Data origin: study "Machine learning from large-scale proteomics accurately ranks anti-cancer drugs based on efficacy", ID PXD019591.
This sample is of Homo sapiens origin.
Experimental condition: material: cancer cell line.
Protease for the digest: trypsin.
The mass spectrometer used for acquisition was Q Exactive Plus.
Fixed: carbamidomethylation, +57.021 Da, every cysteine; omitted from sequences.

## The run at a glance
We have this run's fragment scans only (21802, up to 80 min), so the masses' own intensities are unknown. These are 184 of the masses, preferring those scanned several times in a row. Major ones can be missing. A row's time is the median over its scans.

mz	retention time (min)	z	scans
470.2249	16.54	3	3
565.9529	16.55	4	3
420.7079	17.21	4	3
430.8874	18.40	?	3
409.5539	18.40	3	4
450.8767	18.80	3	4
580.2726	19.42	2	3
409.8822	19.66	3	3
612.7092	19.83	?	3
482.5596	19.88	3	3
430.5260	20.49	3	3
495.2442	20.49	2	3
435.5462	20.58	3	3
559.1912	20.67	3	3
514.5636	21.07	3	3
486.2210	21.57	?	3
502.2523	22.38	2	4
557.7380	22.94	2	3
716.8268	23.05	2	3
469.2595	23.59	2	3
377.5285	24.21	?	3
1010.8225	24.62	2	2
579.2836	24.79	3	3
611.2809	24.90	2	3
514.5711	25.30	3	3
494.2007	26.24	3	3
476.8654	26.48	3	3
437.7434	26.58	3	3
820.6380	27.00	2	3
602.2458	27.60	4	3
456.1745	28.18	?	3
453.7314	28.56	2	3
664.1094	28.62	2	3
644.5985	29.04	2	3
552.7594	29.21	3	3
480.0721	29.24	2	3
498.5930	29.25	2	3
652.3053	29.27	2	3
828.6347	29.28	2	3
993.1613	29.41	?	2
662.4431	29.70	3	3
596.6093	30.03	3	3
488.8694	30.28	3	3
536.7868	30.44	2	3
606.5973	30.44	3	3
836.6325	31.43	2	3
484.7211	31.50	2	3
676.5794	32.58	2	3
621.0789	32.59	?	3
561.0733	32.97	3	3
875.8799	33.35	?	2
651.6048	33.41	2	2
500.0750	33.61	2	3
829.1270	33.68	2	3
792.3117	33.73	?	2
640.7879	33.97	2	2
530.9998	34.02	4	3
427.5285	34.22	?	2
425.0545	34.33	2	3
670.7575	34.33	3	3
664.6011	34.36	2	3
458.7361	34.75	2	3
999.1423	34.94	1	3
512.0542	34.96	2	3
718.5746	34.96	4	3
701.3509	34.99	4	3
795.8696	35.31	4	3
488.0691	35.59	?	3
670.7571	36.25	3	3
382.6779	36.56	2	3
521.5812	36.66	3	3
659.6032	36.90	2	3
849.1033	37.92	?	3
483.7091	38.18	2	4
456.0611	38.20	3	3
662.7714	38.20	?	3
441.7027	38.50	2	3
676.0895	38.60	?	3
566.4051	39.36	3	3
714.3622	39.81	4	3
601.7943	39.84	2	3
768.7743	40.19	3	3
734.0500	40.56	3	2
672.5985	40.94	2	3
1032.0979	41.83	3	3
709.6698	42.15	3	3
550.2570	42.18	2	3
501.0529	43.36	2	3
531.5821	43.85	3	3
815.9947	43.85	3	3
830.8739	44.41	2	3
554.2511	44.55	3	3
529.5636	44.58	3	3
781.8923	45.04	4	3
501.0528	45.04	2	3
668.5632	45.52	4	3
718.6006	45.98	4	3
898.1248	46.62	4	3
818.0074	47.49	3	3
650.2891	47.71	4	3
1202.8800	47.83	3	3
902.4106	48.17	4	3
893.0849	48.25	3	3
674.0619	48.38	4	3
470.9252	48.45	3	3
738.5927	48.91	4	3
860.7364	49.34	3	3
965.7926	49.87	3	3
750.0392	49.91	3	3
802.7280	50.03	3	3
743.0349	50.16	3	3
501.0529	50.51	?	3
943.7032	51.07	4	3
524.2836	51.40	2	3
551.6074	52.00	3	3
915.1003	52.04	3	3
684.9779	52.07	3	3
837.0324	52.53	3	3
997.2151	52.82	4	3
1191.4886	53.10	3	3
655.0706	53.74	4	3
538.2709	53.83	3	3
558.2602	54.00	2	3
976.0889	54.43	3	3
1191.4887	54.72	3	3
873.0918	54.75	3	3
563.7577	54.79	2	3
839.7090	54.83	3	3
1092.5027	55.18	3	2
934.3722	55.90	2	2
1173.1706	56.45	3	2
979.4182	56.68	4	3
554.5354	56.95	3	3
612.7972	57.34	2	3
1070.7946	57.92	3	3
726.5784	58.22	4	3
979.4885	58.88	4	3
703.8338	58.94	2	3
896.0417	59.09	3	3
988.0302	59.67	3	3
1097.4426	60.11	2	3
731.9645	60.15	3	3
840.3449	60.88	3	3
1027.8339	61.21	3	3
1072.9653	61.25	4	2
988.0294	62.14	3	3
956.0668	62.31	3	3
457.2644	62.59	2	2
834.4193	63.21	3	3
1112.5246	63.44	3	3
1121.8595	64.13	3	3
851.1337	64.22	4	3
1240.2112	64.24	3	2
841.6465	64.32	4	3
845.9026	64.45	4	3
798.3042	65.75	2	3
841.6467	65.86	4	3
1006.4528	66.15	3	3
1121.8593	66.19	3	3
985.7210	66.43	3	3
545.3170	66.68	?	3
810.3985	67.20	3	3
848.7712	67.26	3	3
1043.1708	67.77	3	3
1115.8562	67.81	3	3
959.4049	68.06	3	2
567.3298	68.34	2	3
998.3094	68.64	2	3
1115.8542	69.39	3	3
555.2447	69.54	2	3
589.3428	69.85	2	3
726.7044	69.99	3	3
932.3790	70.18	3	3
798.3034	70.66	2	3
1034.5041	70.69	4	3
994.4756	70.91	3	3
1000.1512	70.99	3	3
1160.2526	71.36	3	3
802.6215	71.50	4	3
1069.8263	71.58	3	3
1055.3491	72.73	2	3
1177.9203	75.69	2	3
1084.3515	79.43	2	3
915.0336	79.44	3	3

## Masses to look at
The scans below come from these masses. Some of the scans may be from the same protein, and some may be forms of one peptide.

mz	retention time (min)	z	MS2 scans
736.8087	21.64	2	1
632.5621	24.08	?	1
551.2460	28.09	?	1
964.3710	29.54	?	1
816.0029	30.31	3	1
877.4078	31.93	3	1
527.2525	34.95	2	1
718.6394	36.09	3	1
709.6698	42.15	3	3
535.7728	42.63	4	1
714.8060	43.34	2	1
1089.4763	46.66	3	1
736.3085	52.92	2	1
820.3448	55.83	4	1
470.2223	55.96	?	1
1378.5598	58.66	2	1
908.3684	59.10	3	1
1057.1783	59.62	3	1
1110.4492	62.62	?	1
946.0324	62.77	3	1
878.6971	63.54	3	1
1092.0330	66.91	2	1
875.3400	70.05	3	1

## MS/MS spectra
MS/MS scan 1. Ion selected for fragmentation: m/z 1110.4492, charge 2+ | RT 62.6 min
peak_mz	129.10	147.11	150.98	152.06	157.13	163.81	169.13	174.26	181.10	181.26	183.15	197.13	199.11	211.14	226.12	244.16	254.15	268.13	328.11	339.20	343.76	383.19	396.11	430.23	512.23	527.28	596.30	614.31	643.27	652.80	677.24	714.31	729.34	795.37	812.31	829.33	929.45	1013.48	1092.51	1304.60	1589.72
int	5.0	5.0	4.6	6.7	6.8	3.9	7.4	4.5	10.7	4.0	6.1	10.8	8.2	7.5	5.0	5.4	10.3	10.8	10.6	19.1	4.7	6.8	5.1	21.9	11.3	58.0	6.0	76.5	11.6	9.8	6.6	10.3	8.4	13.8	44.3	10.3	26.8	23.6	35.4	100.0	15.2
Peptide candidates:
#1 M(ox)QAGQISVQSS(ph)EPS(ph)SPEPGK - very low
#2 M(ox)QAGQISVQSS(ph)EPSS(ph)PEPGK - very low
#3 M(ox)QAGQIS(ph)VQSS(ph)EPSSPEPGK - very low
#4 M(ox)QAGQIS(ph)VQS(ph)SEPSSPEPGK - very low
Marked peaks under the best match:
  147.11 y_1
  430.23 y_4
  527.28 y_5
  614.31 y_6
  129.10 y_1-H2O
  596.30 y_6-H2O
  714.31 b_7-H2O

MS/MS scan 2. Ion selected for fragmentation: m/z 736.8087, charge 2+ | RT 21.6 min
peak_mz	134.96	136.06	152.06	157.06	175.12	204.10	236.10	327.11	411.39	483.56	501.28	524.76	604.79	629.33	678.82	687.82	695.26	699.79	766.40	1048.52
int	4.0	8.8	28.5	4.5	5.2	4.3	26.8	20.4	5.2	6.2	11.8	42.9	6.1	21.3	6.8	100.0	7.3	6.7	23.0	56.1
Peptide candidates:
#1 S(ph)PCPGQHGAPASAR - high
Marked peaks:
  175.12 y_1
  501.28 y_5
  629.33 y_7
  766.40 y_8
  1048.52 y_11
  524.76 y_11 2+
  327.11 b_3-H3PO4
  687.82 precursor-H3PO4 2+

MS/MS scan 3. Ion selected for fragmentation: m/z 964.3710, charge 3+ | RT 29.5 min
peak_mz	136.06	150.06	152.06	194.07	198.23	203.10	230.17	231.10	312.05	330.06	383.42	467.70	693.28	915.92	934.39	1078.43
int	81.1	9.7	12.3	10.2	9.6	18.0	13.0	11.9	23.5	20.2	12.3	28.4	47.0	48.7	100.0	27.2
Peptide candidates:
#1 TESGCDAEGRAS(ph)PAEGSAGSPGSPTCCR - low
#2 TES(ph)GCDAEGRASPAEGSAGSPGSPTCCR - very low
#3 TESGCDAEGRASPAEGS(ph)AGSPGSPTCCR - very low
Marked peaks under the best match:
  693.28 y_5
  934.39 y_8
  467.70 y_8 2+
  1078.43 y_10
  231.10 b_2
  203.10 a_2

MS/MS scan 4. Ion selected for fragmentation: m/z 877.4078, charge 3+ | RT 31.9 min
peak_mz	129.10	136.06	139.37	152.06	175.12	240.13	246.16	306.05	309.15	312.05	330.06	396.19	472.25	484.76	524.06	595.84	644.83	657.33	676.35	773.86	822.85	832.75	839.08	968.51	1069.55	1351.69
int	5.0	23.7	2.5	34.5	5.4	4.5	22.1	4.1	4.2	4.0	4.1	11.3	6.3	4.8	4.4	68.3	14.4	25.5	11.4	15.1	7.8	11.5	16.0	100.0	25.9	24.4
Peptide candidates:
#1 (pyro)-QKSS(ph)PVNNHHSPGQTPTLGQPEAR - very low
#2 (pyro)-QKS(ph)SPVNNHHSPGQTPTLGQPEAR - very low
#3 (pyro)-QKSSPVNNHHS(ph)PGQTPTLGQPEAR - very low
Marked peaks under the best match:
  175.12 y_1
  246.16 y_2
  472.25 y_4
  657.33 y_6
  968.51 y_9
  484.76 y_9 2+
  1069.55 y_10
  1351.69 y_13
  676.35 y_13 2+
  240.13 b_2
  309.15 b_3-H2O
  396.19 b_4-H3PO4
  822.85 b_15-H2O 2+

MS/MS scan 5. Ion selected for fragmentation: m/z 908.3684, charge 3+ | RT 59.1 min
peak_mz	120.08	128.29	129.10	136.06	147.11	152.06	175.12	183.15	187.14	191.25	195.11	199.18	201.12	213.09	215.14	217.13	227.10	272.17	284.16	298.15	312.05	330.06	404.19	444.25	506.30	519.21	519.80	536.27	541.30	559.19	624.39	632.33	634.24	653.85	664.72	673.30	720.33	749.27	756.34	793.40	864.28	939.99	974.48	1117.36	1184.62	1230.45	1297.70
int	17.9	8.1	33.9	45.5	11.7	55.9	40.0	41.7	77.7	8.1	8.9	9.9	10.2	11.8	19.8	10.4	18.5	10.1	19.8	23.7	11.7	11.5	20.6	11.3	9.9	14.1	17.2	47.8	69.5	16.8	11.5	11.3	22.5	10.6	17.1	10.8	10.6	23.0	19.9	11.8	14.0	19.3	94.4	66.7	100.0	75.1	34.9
Peptide candidates:
#1 KTSLSDLNDPIILS(ph)S(ph)DDDDDNDR - very high
Marked peaks:
  175.12 y_1
  404.19 y_3
  519.21 y_4
  634.24 y_5
  749.27 y_6
  864.28 y_7
  632.33 b_6
  974.48 b_9
  536.27 b_10 2+
  1184.62 b_11
  1297.70 b_12
  664.72 y_11-H3PO4 2+

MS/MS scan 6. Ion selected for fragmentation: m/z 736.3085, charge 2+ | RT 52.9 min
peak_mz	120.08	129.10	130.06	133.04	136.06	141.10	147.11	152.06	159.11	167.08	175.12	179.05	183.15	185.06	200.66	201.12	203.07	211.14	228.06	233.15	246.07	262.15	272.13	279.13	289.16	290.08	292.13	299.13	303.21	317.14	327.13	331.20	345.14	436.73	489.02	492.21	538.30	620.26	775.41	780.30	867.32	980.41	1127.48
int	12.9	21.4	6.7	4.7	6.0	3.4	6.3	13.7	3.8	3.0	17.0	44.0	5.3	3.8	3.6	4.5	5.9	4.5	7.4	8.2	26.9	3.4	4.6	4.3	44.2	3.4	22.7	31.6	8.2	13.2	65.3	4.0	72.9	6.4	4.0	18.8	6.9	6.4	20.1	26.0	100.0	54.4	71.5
Peptide candidates:
#1 (carb)-DSVFLSCSEDNR - moderate
Marked peaks:
  175.12 y_1
  289.16 y_2
  620.26 y_5
  780.30 y_6
  867.32 y_7
  980.41 y_8
  1127.48 y_9
  246.07 b_2
  345.14 b_3
  492.21 b_4
  272.13 y_2-NH3
  228.06 b_2-H2O
  327.13 b_3-H2O
  317.14 a_3
  201.12 int LS
  120.08 immonium F
  133.04 immonium C(cam)

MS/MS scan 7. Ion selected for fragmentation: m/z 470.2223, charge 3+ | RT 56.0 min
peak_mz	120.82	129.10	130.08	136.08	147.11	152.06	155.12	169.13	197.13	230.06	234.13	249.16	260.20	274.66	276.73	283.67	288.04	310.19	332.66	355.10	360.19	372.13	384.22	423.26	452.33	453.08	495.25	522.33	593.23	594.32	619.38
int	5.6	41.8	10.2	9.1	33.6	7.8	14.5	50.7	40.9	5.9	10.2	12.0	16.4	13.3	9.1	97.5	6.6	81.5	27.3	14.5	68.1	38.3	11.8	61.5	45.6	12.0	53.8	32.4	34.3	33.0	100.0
Peptide candidates:
#1 S(ph)IKS(ph)DVPVYLK - very high
Marked peaks:
  147.11 y_1
  260.20 y_2
  423.26 y_3
  522.33 y_4
  619.38 y_5
  310.19 y_5 2+
  129.10 y_1-H2O
  130.08 y_1-NH3
  593.23 b_5-H3PO4
  360.19 int PVY
  136.08 immonium Y

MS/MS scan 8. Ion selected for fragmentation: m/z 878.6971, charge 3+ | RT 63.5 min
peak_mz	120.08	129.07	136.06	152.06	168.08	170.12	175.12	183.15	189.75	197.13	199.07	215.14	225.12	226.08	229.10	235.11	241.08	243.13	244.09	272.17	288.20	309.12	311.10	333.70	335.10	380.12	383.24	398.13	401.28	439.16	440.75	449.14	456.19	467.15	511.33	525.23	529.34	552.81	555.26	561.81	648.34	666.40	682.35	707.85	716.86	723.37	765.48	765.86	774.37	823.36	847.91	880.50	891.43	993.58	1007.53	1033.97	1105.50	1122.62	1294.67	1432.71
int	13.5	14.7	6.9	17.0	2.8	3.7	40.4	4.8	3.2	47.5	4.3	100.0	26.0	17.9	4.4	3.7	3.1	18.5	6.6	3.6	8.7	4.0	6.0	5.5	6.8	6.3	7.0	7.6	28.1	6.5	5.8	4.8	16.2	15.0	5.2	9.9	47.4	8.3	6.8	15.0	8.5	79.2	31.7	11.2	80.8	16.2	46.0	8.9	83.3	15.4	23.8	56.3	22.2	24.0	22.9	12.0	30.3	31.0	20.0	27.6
Peptide candidates:
#1 EIENGNSFDS(ph)S(ph)GDELDVHQLLR - moderate
#2 EIENGNS(ph)FDSS(ph)GDELDVHQLLR - very low
Marked peaks under the best match:
  175.12 y_1
  288.20 y_2
  401.28 y_3
  529.34 y_4
  666.40 y_5
  333.70 y_5 2+
  765.48 y_6
  383.24 y_6 2+
  880.50 y_7
  440.75 y_7 2+
  993.58 y_8
  1122.62 y_9
  561.81 y_9 2+
  1294.67 y_11
  243.13 b_2
  511.33 y_4-H2O
  552.81 y_9-H2O 2+
  682.35 y_12-H3PO4 2+
  823.36 y_14-H3PO4 2+
  225.12 b_2-H2O
  525.23 b_5-H2O
  215.14 a_2
  226.08 int EN-H2O
  235.11 int SF
  244.09 int EN
  120.08 immonium F

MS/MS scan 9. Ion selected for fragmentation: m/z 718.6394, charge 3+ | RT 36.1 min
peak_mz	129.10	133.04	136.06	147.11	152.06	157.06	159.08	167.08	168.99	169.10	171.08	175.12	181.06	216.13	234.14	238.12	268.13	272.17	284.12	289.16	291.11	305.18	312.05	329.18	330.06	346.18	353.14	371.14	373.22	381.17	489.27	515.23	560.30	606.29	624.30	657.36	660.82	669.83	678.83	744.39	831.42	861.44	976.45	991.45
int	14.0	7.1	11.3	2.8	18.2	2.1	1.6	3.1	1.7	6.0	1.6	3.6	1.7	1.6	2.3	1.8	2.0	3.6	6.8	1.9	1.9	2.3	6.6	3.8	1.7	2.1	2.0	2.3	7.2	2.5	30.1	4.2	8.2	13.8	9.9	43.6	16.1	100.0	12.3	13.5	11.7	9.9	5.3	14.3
Peptide candidates:
#1 ESIS(ph)PQPADSACSSPAPSTGK - moderate
#2 ES(ph)ISPQPADSACSSPAPSTGK - very low
#3 ESISPQPADS(ph)ACSSPAPSTGK - very low
Marked peaks under the best match:
  147.11 y_1
  305.18 y_3
  489.27 y_5
  560.30 y_6
  657.36 y_7
  329.18 y_7 2+
  744.39 y_8
  831.42 y_9
  991.45 y_10
  129.10 y_1-H2O
  624.30 b_6-H3PO4
  284.12 int PAD
  133.04 immonium C(cam)

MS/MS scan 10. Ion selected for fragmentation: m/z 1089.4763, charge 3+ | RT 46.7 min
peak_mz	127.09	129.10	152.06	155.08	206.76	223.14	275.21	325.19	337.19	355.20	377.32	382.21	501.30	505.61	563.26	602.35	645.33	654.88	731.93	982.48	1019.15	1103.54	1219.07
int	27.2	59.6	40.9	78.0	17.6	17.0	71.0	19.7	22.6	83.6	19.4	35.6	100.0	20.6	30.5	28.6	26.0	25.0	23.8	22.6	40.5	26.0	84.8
Peptide candidates: unassigned

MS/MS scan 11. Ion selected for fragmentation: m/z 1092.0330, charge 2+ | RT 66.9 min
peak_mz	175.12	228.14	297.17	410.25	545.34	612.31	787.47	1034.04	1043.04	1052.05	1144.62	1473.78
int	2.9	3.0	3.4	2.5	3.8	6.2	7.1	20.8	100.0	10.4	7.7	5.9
Peptide candidates:
#1 RAS(ph)LSDLTDLEDIEGLTVR - high
Marked peaks:
  175.12 y_1
  545.34 y_5
  787.47 y_7
  1144.62 y_10
  1473.78 y_13
  228.14 b_2
  297.17 b_3-H3PO4
  410.25 b_4-H3PO4
  612.31 b_6-H3PO4
  1043.04 precursor-H3PO4 2+

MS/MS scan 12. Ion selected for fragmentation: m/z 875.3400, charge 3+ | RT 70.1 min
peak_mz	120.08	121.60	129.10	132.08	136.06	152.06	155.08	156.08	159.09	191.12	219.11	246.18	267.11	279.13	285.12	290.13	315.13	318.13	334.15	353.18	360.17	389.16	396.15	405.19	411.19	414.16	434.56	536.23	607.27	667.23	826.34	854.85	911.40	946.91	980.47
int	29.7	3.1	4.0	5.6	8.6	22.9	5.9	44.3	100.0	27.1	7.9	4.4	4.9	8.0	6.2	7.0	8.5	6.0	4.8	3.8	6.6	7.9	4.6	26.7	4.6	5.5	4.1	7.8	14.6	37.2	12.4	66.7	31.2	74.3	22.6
Peptide candidates:
#1 AFWMAIGGDRDEIEGLS(ph)S(ph)DEEH - high
Marked peaks:
  156.08 y_1
  285.12 y_2
  414.16 y_3
  219.11 b_2
  405.19 b_3
  536.23 b_4
  607.27 b_5
  267.11 y_2-H2O
  396.15 y_3-H2O
  191.12 a_2
  290.13 int WM-CO
  318.13 int WM
  334.15 int FW
  389.16 int WMA
  120.08 immonium F
  159.09 immonium W

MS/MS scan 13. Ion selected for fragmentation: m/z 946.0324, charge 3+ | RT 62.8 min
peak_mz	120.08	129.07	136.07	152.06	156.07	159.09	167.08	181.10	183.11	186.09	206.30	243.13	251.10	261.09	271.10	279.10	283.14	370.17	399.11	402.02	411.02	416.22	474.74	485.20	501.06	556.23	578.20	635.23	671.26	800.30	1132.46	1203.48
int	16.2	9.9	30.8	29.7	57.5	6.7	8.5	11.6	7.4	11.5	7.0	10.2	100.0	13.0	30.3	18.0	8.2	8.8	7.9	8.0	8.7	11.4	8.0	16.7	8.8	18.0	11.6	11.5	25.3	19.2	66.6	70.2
Peptide candidates:
#1 DYEDGMEVDTT(ph)PTVAGQFEDADVDH - moderate
#2 DYEDGMEVDT(ph)TPTVAGQFEDADVDH - very low
#3 DYEDGMEVDTTPT(ph)VAGQFEDADVDH - very low
Marked peaks under the best match:
  156.07 y_1
  271.10 y_2
  370.17 y_3
  485.20 y_4
  556.23 y_5
  671.26 y_6
  800.30 y_7
  1132.46 y_10
  1203.48 y_11
  279.10 b_2
  261.09 b_2-H2O
  251.10 a_2
  129.07 int AG
  186.09 int GQ
  120.08 immonium F

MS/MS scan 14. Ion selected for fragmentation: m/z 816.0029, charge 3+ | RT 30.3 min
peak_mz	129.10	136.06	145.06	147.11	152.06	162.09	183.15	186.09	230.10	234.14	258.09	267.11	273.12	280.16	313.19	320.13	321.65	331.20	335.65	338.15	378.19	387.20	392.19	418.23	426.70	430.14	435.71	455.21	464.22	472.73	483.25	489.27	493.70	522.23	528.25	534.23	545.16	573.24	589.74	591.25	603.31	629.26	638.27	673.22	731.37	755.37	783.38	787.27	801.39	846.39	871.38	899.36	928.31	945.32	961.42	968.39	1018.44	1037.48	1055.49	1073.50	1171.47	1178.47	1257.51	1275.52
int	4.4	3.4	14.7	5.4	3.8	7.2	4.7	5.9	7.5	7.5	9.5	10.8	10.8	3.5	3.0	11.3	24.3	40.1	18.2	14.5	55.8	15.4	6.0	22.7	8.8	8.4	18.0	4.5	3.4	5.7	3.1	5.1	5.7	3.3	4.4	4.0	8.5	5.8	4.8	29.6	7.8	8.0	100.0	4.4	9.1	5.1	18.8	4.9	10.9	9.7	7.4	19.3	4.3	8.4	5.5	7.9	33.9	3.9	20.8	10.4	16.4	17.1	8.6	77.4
Peptide candidates:
#1 HEAPSS(ph)PISGQPCGDDQNASPSK - high
Marked peaks:
  147.11 y_1
  234.14 y_2
  331.20 y_3
  418.23 y_4
  489.27 y_5
  603.31 y_6
  731.37 y_7
  846.39 y_8
  961.42 y_9
  1018.44 y_10
  1178.47 y_11
  589.74 y_11 2+
  1275.52 y_12
  638.27 y_12 2+
  267.11 b_2
  338.15 b_3
  522.23 b_5
  899.36 b_8
  493.70 b_9 2+
  1171.47 b_11
  129.10 y_1-H2O
  313.19 y_3-H2O
  1257.51 y_12-H2O
  629.26 y_12-H2O 2+
  320.13 b_3-H2O
  591.25 b_6-H3PO4
  801.39 b_8-H3PO4
  968.39 b_9-H2O
  1073.50 b_11-H3PO4
  145.06 int SG
  186.09 int GQ
  230.10 int PC-CO
  258.09 int PC
  273.12 int SGQ
  430.14 int PCGD
  483.25 int PISGQ
  545.16 int PCGDD
  673.22 int PCGDDQ

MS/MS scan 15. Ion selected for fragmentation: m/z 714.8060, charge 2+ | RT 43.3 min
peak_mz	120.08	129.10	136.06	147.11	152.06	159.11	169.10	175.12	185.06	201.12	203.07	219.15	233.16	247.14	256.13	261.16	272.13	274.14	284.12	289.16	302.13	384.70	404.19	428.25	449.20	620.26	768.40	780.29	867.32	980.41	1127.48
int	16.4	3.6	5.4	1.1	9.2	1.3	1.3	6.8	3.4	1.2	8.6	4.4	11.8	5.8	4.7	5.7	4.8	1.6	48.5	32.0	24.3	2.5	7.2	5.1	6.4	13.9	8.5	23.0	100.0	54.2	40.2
Peptide candidates:
#1 DSVFLSCSEDNR - very high
Marked peaks:
  175.12 y_1
  289.16 y_2
  404.19 y_3
  620.26 y_5
  780.29 y_6
  867.32 y_7
  980.41 y_8
  1127.48 y_9
  203.07 b_2
  302.13 b_3
  449.20 b_4
  272.13 y_2-NH3
  185.06 b_2-H2O
  284.12 b_3-H2O
  274.14 a_3
  201.12 int LS
  219.15 int VF-CO
  233.16 int FL-CO
  247.14 int VF
  261.16 int FL
  120.08 immonium F

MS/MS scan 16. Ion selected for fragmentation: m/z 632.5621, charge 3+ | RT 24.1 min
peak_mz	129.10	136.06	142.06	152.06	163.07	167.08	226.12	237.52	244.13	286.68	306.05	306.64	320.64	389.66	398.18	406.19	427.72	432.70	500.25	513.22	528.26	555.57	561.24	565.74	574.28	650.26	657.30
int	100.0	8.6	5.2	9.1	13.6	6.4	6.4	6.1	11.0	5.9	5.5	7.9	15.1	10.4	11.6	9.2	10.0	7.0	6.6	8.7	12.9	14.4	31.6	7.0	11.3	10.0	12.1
Peptide candidates:
#1 KFDHES(ph)S(ph)PGTDEDKSG - low
#2 KFDHESS(ph)PGT(ph)DEDKSG - very low
#3 KFDHES(ph)SPGT(ph)DEDKSG - very low
#4 KFDHESS(ph)PGTDEDKS(ph)G - very low
Marked peaks under the best match:
  163.07 y_2
  406.19 y_4
  650.26 y_6
  528.26 b_4
  657.30 b_5
  320.64 b_5-NH3 2+

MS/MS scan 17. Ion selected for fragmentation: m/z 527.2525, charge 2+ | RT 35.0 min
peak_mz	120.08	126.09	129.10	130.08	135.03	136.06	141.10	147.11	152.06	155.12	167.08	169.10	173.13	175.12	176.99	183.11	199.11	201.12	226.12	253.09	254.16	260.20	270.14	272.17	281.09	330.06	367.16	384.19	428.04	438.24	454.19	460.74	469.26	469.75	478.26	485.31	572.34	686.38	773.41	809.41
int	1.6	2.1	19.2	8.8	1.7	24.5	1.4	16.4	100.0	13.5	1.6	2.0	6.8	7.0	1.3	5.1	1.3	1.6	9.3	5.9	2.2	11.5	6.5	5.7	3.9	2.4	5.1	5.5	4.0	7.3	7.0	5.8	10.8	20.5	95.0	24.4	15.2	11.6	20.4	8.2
Peptide candidates:
#1 S(ph)LSNSPQLK - very high
Marked peaks:
  147.11 y_1
  260.20 y_2
  485.31 y_4
  572.34 y_5
  686.38 y_6
  773.41 y_7
  281.09 b_2
  129.10 y_1-H2O
  130.08 y_1-NH3
  183.11 b_2-H3PO4
  270.14 b_3-H3PO4
  384.19 b_4-H3PO4
  809.41 b_8-H3PO4
  253.09 a_2
  478.26 precursor-H3PO4 2+
  173.13 int LS-CO
  201.12 int LS
  226.12 int PQ

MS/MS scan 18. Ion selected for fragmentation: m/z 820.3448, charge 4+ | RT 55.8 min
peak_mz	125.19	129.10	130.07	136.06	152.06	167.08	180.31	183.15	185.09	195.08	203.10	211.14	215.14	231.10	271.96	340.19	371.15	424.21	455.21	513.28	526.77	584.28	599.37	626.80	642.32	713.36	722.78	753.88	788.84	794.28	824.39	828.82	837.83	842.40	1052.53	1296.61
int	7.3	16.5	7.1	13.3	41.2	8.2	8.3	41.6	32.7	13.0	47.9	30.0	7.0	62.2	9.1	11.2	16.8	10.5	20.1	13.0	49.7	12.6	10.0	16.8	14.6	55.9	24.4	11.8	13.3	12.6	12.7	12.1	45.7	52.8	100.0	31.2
Peptide candidates:
#1 TEAS(ph)PESMLS(ph)PSHGSNPIEDPLEAETQHK - low
#2 TEAS(ph)PESMLSPS(ph)HGSNPIEDPLEAETQHK - very low
#3 TEAS(ph)PES(ph)MLSPSHGSNPIEDPLEAETQHK - very low
#4 TEAS(ph)PESMLSPSHGS(ph)NPIEDPLEAETQHK - very low
Marked peaks under the best match:
  513.28 y_4
  642.32 y_5
  713.36 y_6
  842.40 y_7
  1052.53 y_9
  526.77 y_9 2+
  584.28 y_10 2+
  1296.61 y_11
  753.88 y_13 2+
  231.10 b_2
  129.10 y_1-H2O
  824.39 y_7-H2O
  371.15 b_4-H3PO4
  837.83 b_16-H3PO4 2+
  203.10 a_2
  167.08 int PS-H2O
  183.15 int PI-CO
  185.09 int PS
  211.14 int PI
  340.19 int PIE
  455.21 int PIED

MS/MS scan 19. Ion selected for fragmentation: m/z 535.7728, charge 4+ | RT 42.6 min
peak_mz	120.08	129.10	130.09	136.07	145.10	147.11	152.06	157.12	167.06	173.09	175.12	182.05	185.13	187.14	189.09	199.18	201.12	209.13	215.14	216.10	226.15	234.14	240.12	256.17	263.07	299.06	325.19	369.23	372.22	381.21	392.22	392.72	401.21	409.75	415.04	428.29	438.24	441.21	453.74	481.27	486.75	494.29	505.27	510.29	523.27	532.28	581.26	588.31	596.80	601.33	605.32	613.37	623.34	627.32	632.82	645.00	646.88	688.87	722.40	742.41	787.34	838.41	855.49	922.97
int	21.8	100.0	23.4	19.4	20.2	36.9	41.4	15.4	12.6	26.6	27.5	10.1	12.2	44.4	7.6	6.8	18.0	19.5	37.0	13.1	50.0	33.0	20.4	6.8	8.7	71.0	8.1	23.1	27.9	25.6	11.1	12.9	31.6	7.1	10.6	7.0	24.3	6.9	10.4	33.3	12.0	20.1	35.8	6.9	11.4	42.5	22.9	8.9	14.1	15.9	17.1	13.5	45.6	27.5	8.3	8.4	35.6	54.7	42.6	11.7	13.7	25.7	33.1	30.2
Peptide candidates:
#1 KPS(ph)ASERLPDEKVELFSK - low
#2 KPSAS(ph)ERLPDEKVELFSK - low
Marked peaks under the best match:
  147.11 y_1
  234.14 y_2
  381.21 y_3
  494.29 y_4
  623.34 y_5
  722.40 y_6
  226.15 b_2
  581.26 b_10 2+
  129.10 y_1-H2O
  130.09 y_1-NH3
  605.32 y_5-H2O
  481.27 y_8-H2O 2+
  209.13 b_2-NH3
  532.28 b_10-H3PO4 2+
  596.80 b_11-H3PO4 2+
  120.08 immonium F

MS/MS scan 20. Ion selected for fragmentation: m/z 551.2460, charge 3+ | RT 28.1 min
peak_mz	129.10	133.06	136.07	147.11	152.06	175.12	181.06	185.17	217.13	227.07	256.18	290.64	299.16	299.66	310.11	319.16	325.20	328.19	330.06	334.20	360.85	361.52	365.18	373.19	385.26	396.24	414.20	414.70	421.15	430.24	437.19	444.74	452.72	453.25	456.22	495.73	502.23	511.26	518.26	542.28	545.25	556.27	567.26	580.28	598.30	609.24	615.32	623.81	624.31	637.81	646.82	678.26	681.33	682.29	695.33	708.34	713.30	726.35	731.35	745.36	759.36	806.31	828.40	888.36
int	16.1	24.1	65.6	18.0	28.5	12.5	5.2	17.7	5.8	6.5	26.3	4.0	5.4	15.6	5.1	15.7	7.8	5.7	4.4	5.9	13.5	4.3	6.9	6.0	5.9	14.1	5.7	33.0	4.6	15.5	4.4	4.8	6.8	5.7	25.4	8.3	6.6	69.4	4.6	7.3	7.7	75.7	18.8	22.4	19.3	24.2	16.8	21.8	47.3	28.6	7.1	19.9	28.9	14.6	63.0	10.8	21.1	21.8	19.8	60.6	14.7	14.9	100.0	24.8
Peptide candidates:
#1 RVS(ph)ADSQPFQHGDK - very high
Marked peaks:
  147.11 y_1
  319.16 y_3
  456.22 y_4
  731.35 y_6
  828.40 y_7
  414.70 y_7 2+
  256.18 b_2
  609.24 b_5
  129.10 y_1-H2O
  567.26 y_5-NH3
  325.20 b_3-H3PO4
  396.24 b_4-H3PO4
  511.26 b_5-H3PO4
  598.30 b_6-H3PO4
  678.26 b_6-H2O
  726.35 b_7-H3PO4
  806.31 b_7-H2O
  310.11 int HGD
  373.19 int QPF
  682.29 int PFQHGD

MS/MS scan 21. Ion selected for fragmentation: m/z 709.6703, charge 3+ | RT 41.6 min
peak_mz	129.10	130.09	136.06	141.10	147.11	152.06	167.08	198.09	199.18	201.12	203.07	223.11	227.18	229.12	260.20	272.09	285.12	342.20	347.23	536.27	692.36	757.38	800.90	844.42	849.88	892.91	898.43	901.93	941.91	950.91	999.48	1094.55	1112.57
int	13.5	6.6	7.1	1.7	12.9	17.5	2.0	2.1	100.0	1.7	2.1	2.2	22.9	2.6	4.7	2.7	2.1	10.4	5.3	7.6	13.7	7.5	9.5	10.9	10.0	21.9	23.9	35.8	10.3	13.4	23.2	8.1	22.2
Peptide candidates:
#1 LIDSSGSASVLTHS(ph)SSGNSLK - low
#2 LIDSSGSASVLTHSS(ph)SGNSLK - very low
#3 LIDSSGSASVLTHSSS(ph)GNSLK - very low
#4 LIDSSGSASVLT(ph)HSSSGNSLK - very low
Marked peaks under the best match:
  147.11 y_1
  260.20 y_2
  347.23 y_3
  692.36 y_7
  849.88 y_17 2+
  950.91 y_19 2+
  227.18 b_2
  342.20 b_3
  129.10 y_1-H2O
  130.09 y_1-NH3
  898.43 y_9-H3PO4
  999.48 y_10-H3PO4
  1112.57 y_11-H3PO4
  757.38 y_16-H3PO4 2+
  800.90 y_17-H3PO4 2+
  844.42 y_18-H3PO4 2+
  901.93 y_19-H3PO4 2+
  941.91 y_19-H2O 2+
  199.18 a_2
  201.12 int SL
  203.07 int DS
  229.12 int ID

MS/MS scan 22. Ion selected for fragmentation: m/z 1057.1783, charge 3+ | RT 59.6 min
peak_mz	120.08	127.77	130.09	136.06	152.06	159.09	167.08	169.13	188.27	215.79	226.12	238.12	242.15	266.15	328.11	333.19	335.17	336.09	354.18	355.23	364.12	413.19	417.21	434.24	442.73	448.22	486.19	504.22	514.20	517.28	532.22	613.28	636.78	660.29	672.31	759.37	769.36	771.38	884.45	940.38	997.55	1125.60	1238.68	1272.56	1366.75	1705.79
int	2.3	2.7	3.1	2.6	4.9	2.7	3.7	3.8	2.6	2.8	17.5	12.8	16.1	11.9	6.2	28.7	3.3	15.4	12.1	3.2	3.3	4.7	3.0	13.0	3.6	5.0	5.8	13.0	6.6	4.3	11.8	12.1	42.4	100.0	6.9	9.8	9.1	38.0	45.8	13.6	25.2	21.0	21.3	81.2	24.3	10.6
Peptide candidates:
#1 FQHTSAVILQLQPAS(ph)PVPQQCVPDDWK - very high
Marked peaks:
  333.19 y_2
  448.22 y_3
  660.29 y_5
  759.37 y_6
  1272.56 y_10
  636.78 y_10 2+
  413.19 b_3
  672.31 b_6
  771.38 b_7
  884.45 b_8
  442.73 b_8 2+
  997.55 b_9
  1125.60 b_10
  1238.68 b_11
  1366.75 b_12
  130.09 y_1-NH3
  769.36 y_13-H3PO4 2+
  1705.79 y_15-H3PO4
  226.12 int QP
  242.15 int LQ
  328.11 int PDD
  336.09 int PAS(ph)
  354.18 int PQQ
  355.23 int ILQ
  364.12 int S(ph)PV
  514.20 int PDDW
  532.22 int PAS(ph)PV
  613.28 int PQQCV
  120.08 immonium F
  159.09 immonium W

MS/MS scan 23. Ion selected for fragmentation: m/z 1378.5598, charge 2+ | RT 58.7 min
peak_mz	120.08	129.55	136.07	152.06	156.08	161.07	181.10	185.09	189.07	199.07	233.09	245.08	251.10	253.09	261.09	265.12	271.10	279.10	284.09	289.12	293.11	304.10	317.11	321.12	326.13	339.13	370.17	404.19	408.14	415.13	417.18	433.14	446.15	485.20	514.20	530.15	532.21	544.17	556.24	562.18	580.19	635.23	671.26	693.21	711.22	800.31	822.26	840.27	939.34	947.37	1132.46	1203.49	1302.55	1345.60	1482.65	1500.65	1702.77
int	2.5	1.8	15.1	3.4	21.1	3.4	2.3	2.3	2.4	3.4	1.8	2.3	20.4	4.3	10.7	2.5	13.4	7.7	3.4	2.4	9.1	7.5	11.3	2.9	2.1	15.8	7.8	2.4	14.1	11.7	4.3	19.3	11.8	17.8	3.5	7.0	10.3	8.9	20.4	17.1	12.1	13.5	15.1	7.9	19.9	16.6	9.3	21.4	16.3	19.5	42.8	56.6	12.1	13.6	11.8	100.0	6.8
Peptide candidates:
#1 DYEDGMEVDTTPTVAGQFEDADVDH - very high
Marked peaks:
  156.08 y_1
  271.10 y_2
  370.17 y_3
  485.20 y_4
  556.24 y_5
  671.26 y_6
  800.31 y_7
  947.37 y_8
  1132.46 y_10
  1203.49 y_11
  1302.55 y_12
  1500.65 y_14
  1702.77 y_16
  279.10 b_2
  408.14 b_3
  580.19 b_5
  711.22 b_6
  840.27 b_7
  939.34 b_8
  253.09 y_2-H2O
  1482.65 y_14-H2O
  261.09 b_2-H2O
  562.18 b_5-H2O
  693.21 b_6-H2O
  822.26 b_7-H2O
  251.10 a_2
  161.07 int GM-CO
  189.07 int GM
  245.08 int ED
  265.12 int YE-CO
  293.11 int YE
  304.10 int DGM
  404.19 int AGQF
  417.18 int GMEV
  433.14 int EDGM
  120.08 immonium F
  136.07 immonium Y

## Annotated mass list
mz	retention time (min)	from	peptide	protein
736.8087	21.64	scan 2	S(ph)PCPGQHGAPASAR	TMC8
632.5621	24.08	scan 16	KFDHES(ph)S(ph)PGTDEDKSG (site uncertain)	PPIG
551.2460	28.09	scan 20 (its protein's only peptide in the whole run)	RVS(ph)ADSQPFQHGDK	MIB2 (rests on one peptide)
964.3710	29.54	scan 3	TESGCDAEGRAS(ph)PAEGSAGSPGSPTCCR (only a guess)	KLRG2, if the peptide is right
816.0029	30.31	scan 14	HEAPSS(ph)PISGQPCGDDQNASPSK	NCOR1
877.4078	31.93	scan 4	(pyro)-QKSS(ph)PVNNHHSPGQTPTLGQPEAR (site uncertain)	CEP170 (or a close relative)
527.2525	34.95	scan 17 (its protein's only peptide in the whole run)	S(ph)LSNSPQLK	FGD5 (rests on one peptide)
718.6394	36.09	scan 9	ESIS(ph)PQPADSACSSPAPSTGK (site uncertain)	SENP6
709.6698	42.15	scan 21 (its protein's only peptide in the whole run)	LIDSSGSASVLTHS(ph)SSGNSLK (site uncertain)	OSBPL9 (rests on one peptide)
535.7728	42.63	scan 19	KPS(ph)ASERLPDEKVELFSK (site uncertain)	PCM1
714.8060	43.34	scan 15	DSVFLSCSEDNR	WDR77
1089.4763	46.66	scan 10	unknown	-
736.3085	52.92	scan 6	(carb)-DSVFLSCSEDNR (uncertain)	WDR77, if the peptide is right
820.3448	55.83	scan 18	TEAS(ph)PESMLS(ph)PSHGSNPIEDPLEAETQHK (only a guess)	BRD8 (or a close relative), if the peptide is right
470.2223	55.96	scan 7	S(ph)IKS(ph)DVPVYLK	CEP170
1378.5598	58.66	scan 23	DYEDGMEVDTTPTVAGQFEDADVDH	CLNS1A
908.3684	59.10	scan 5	KTSLSDLNDPIILS(ph)S(ph)DDDDDNDR	SENP6
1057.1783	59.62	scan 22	FQHTSAVILQLQPAS(ph)PVPQQCVPDDWK	PHC2
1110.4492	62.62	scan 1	M(ox)QAGQISVQSS(ph)EPS(ph)SPEPGK (only a guess)	ZEB1, if the peptide is right
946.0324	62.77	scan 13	DYEDGMEVDTT(ph)PTVAGQFEDADVDH (site uncertain)	CLNS1A
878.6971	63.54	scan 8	EIENGNSFDS(ph)S(ph)GDELDVHQLLR (site uncertain)	MACC1
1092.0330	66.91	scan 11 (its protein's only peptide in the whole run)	RAS(ph)LSDLTDLEDIEGLTVR	RFFL (rests on one peptide)
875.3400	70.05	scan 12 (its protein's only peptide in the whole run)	AFWMAIGGDRDEIEGLS(ph)S(ph)DEEH	AAGAB (rests on one peptide)

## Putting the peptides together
- Scans 4 and 7: 2 peptides of Centrosomal protein of 170 kDa (CEP170, Q5SW79). These scans cover residues 356-366 and 1519-1542 of its 1584 residues. 1 of the peptides could also come from a close relative.
- Scans 5 and 9: 2 peptides of Sentrin-specific protease 6 (SENP6, Q9GZR1). These scans cover residues 322-344 and 349-369 of its 1112 residues.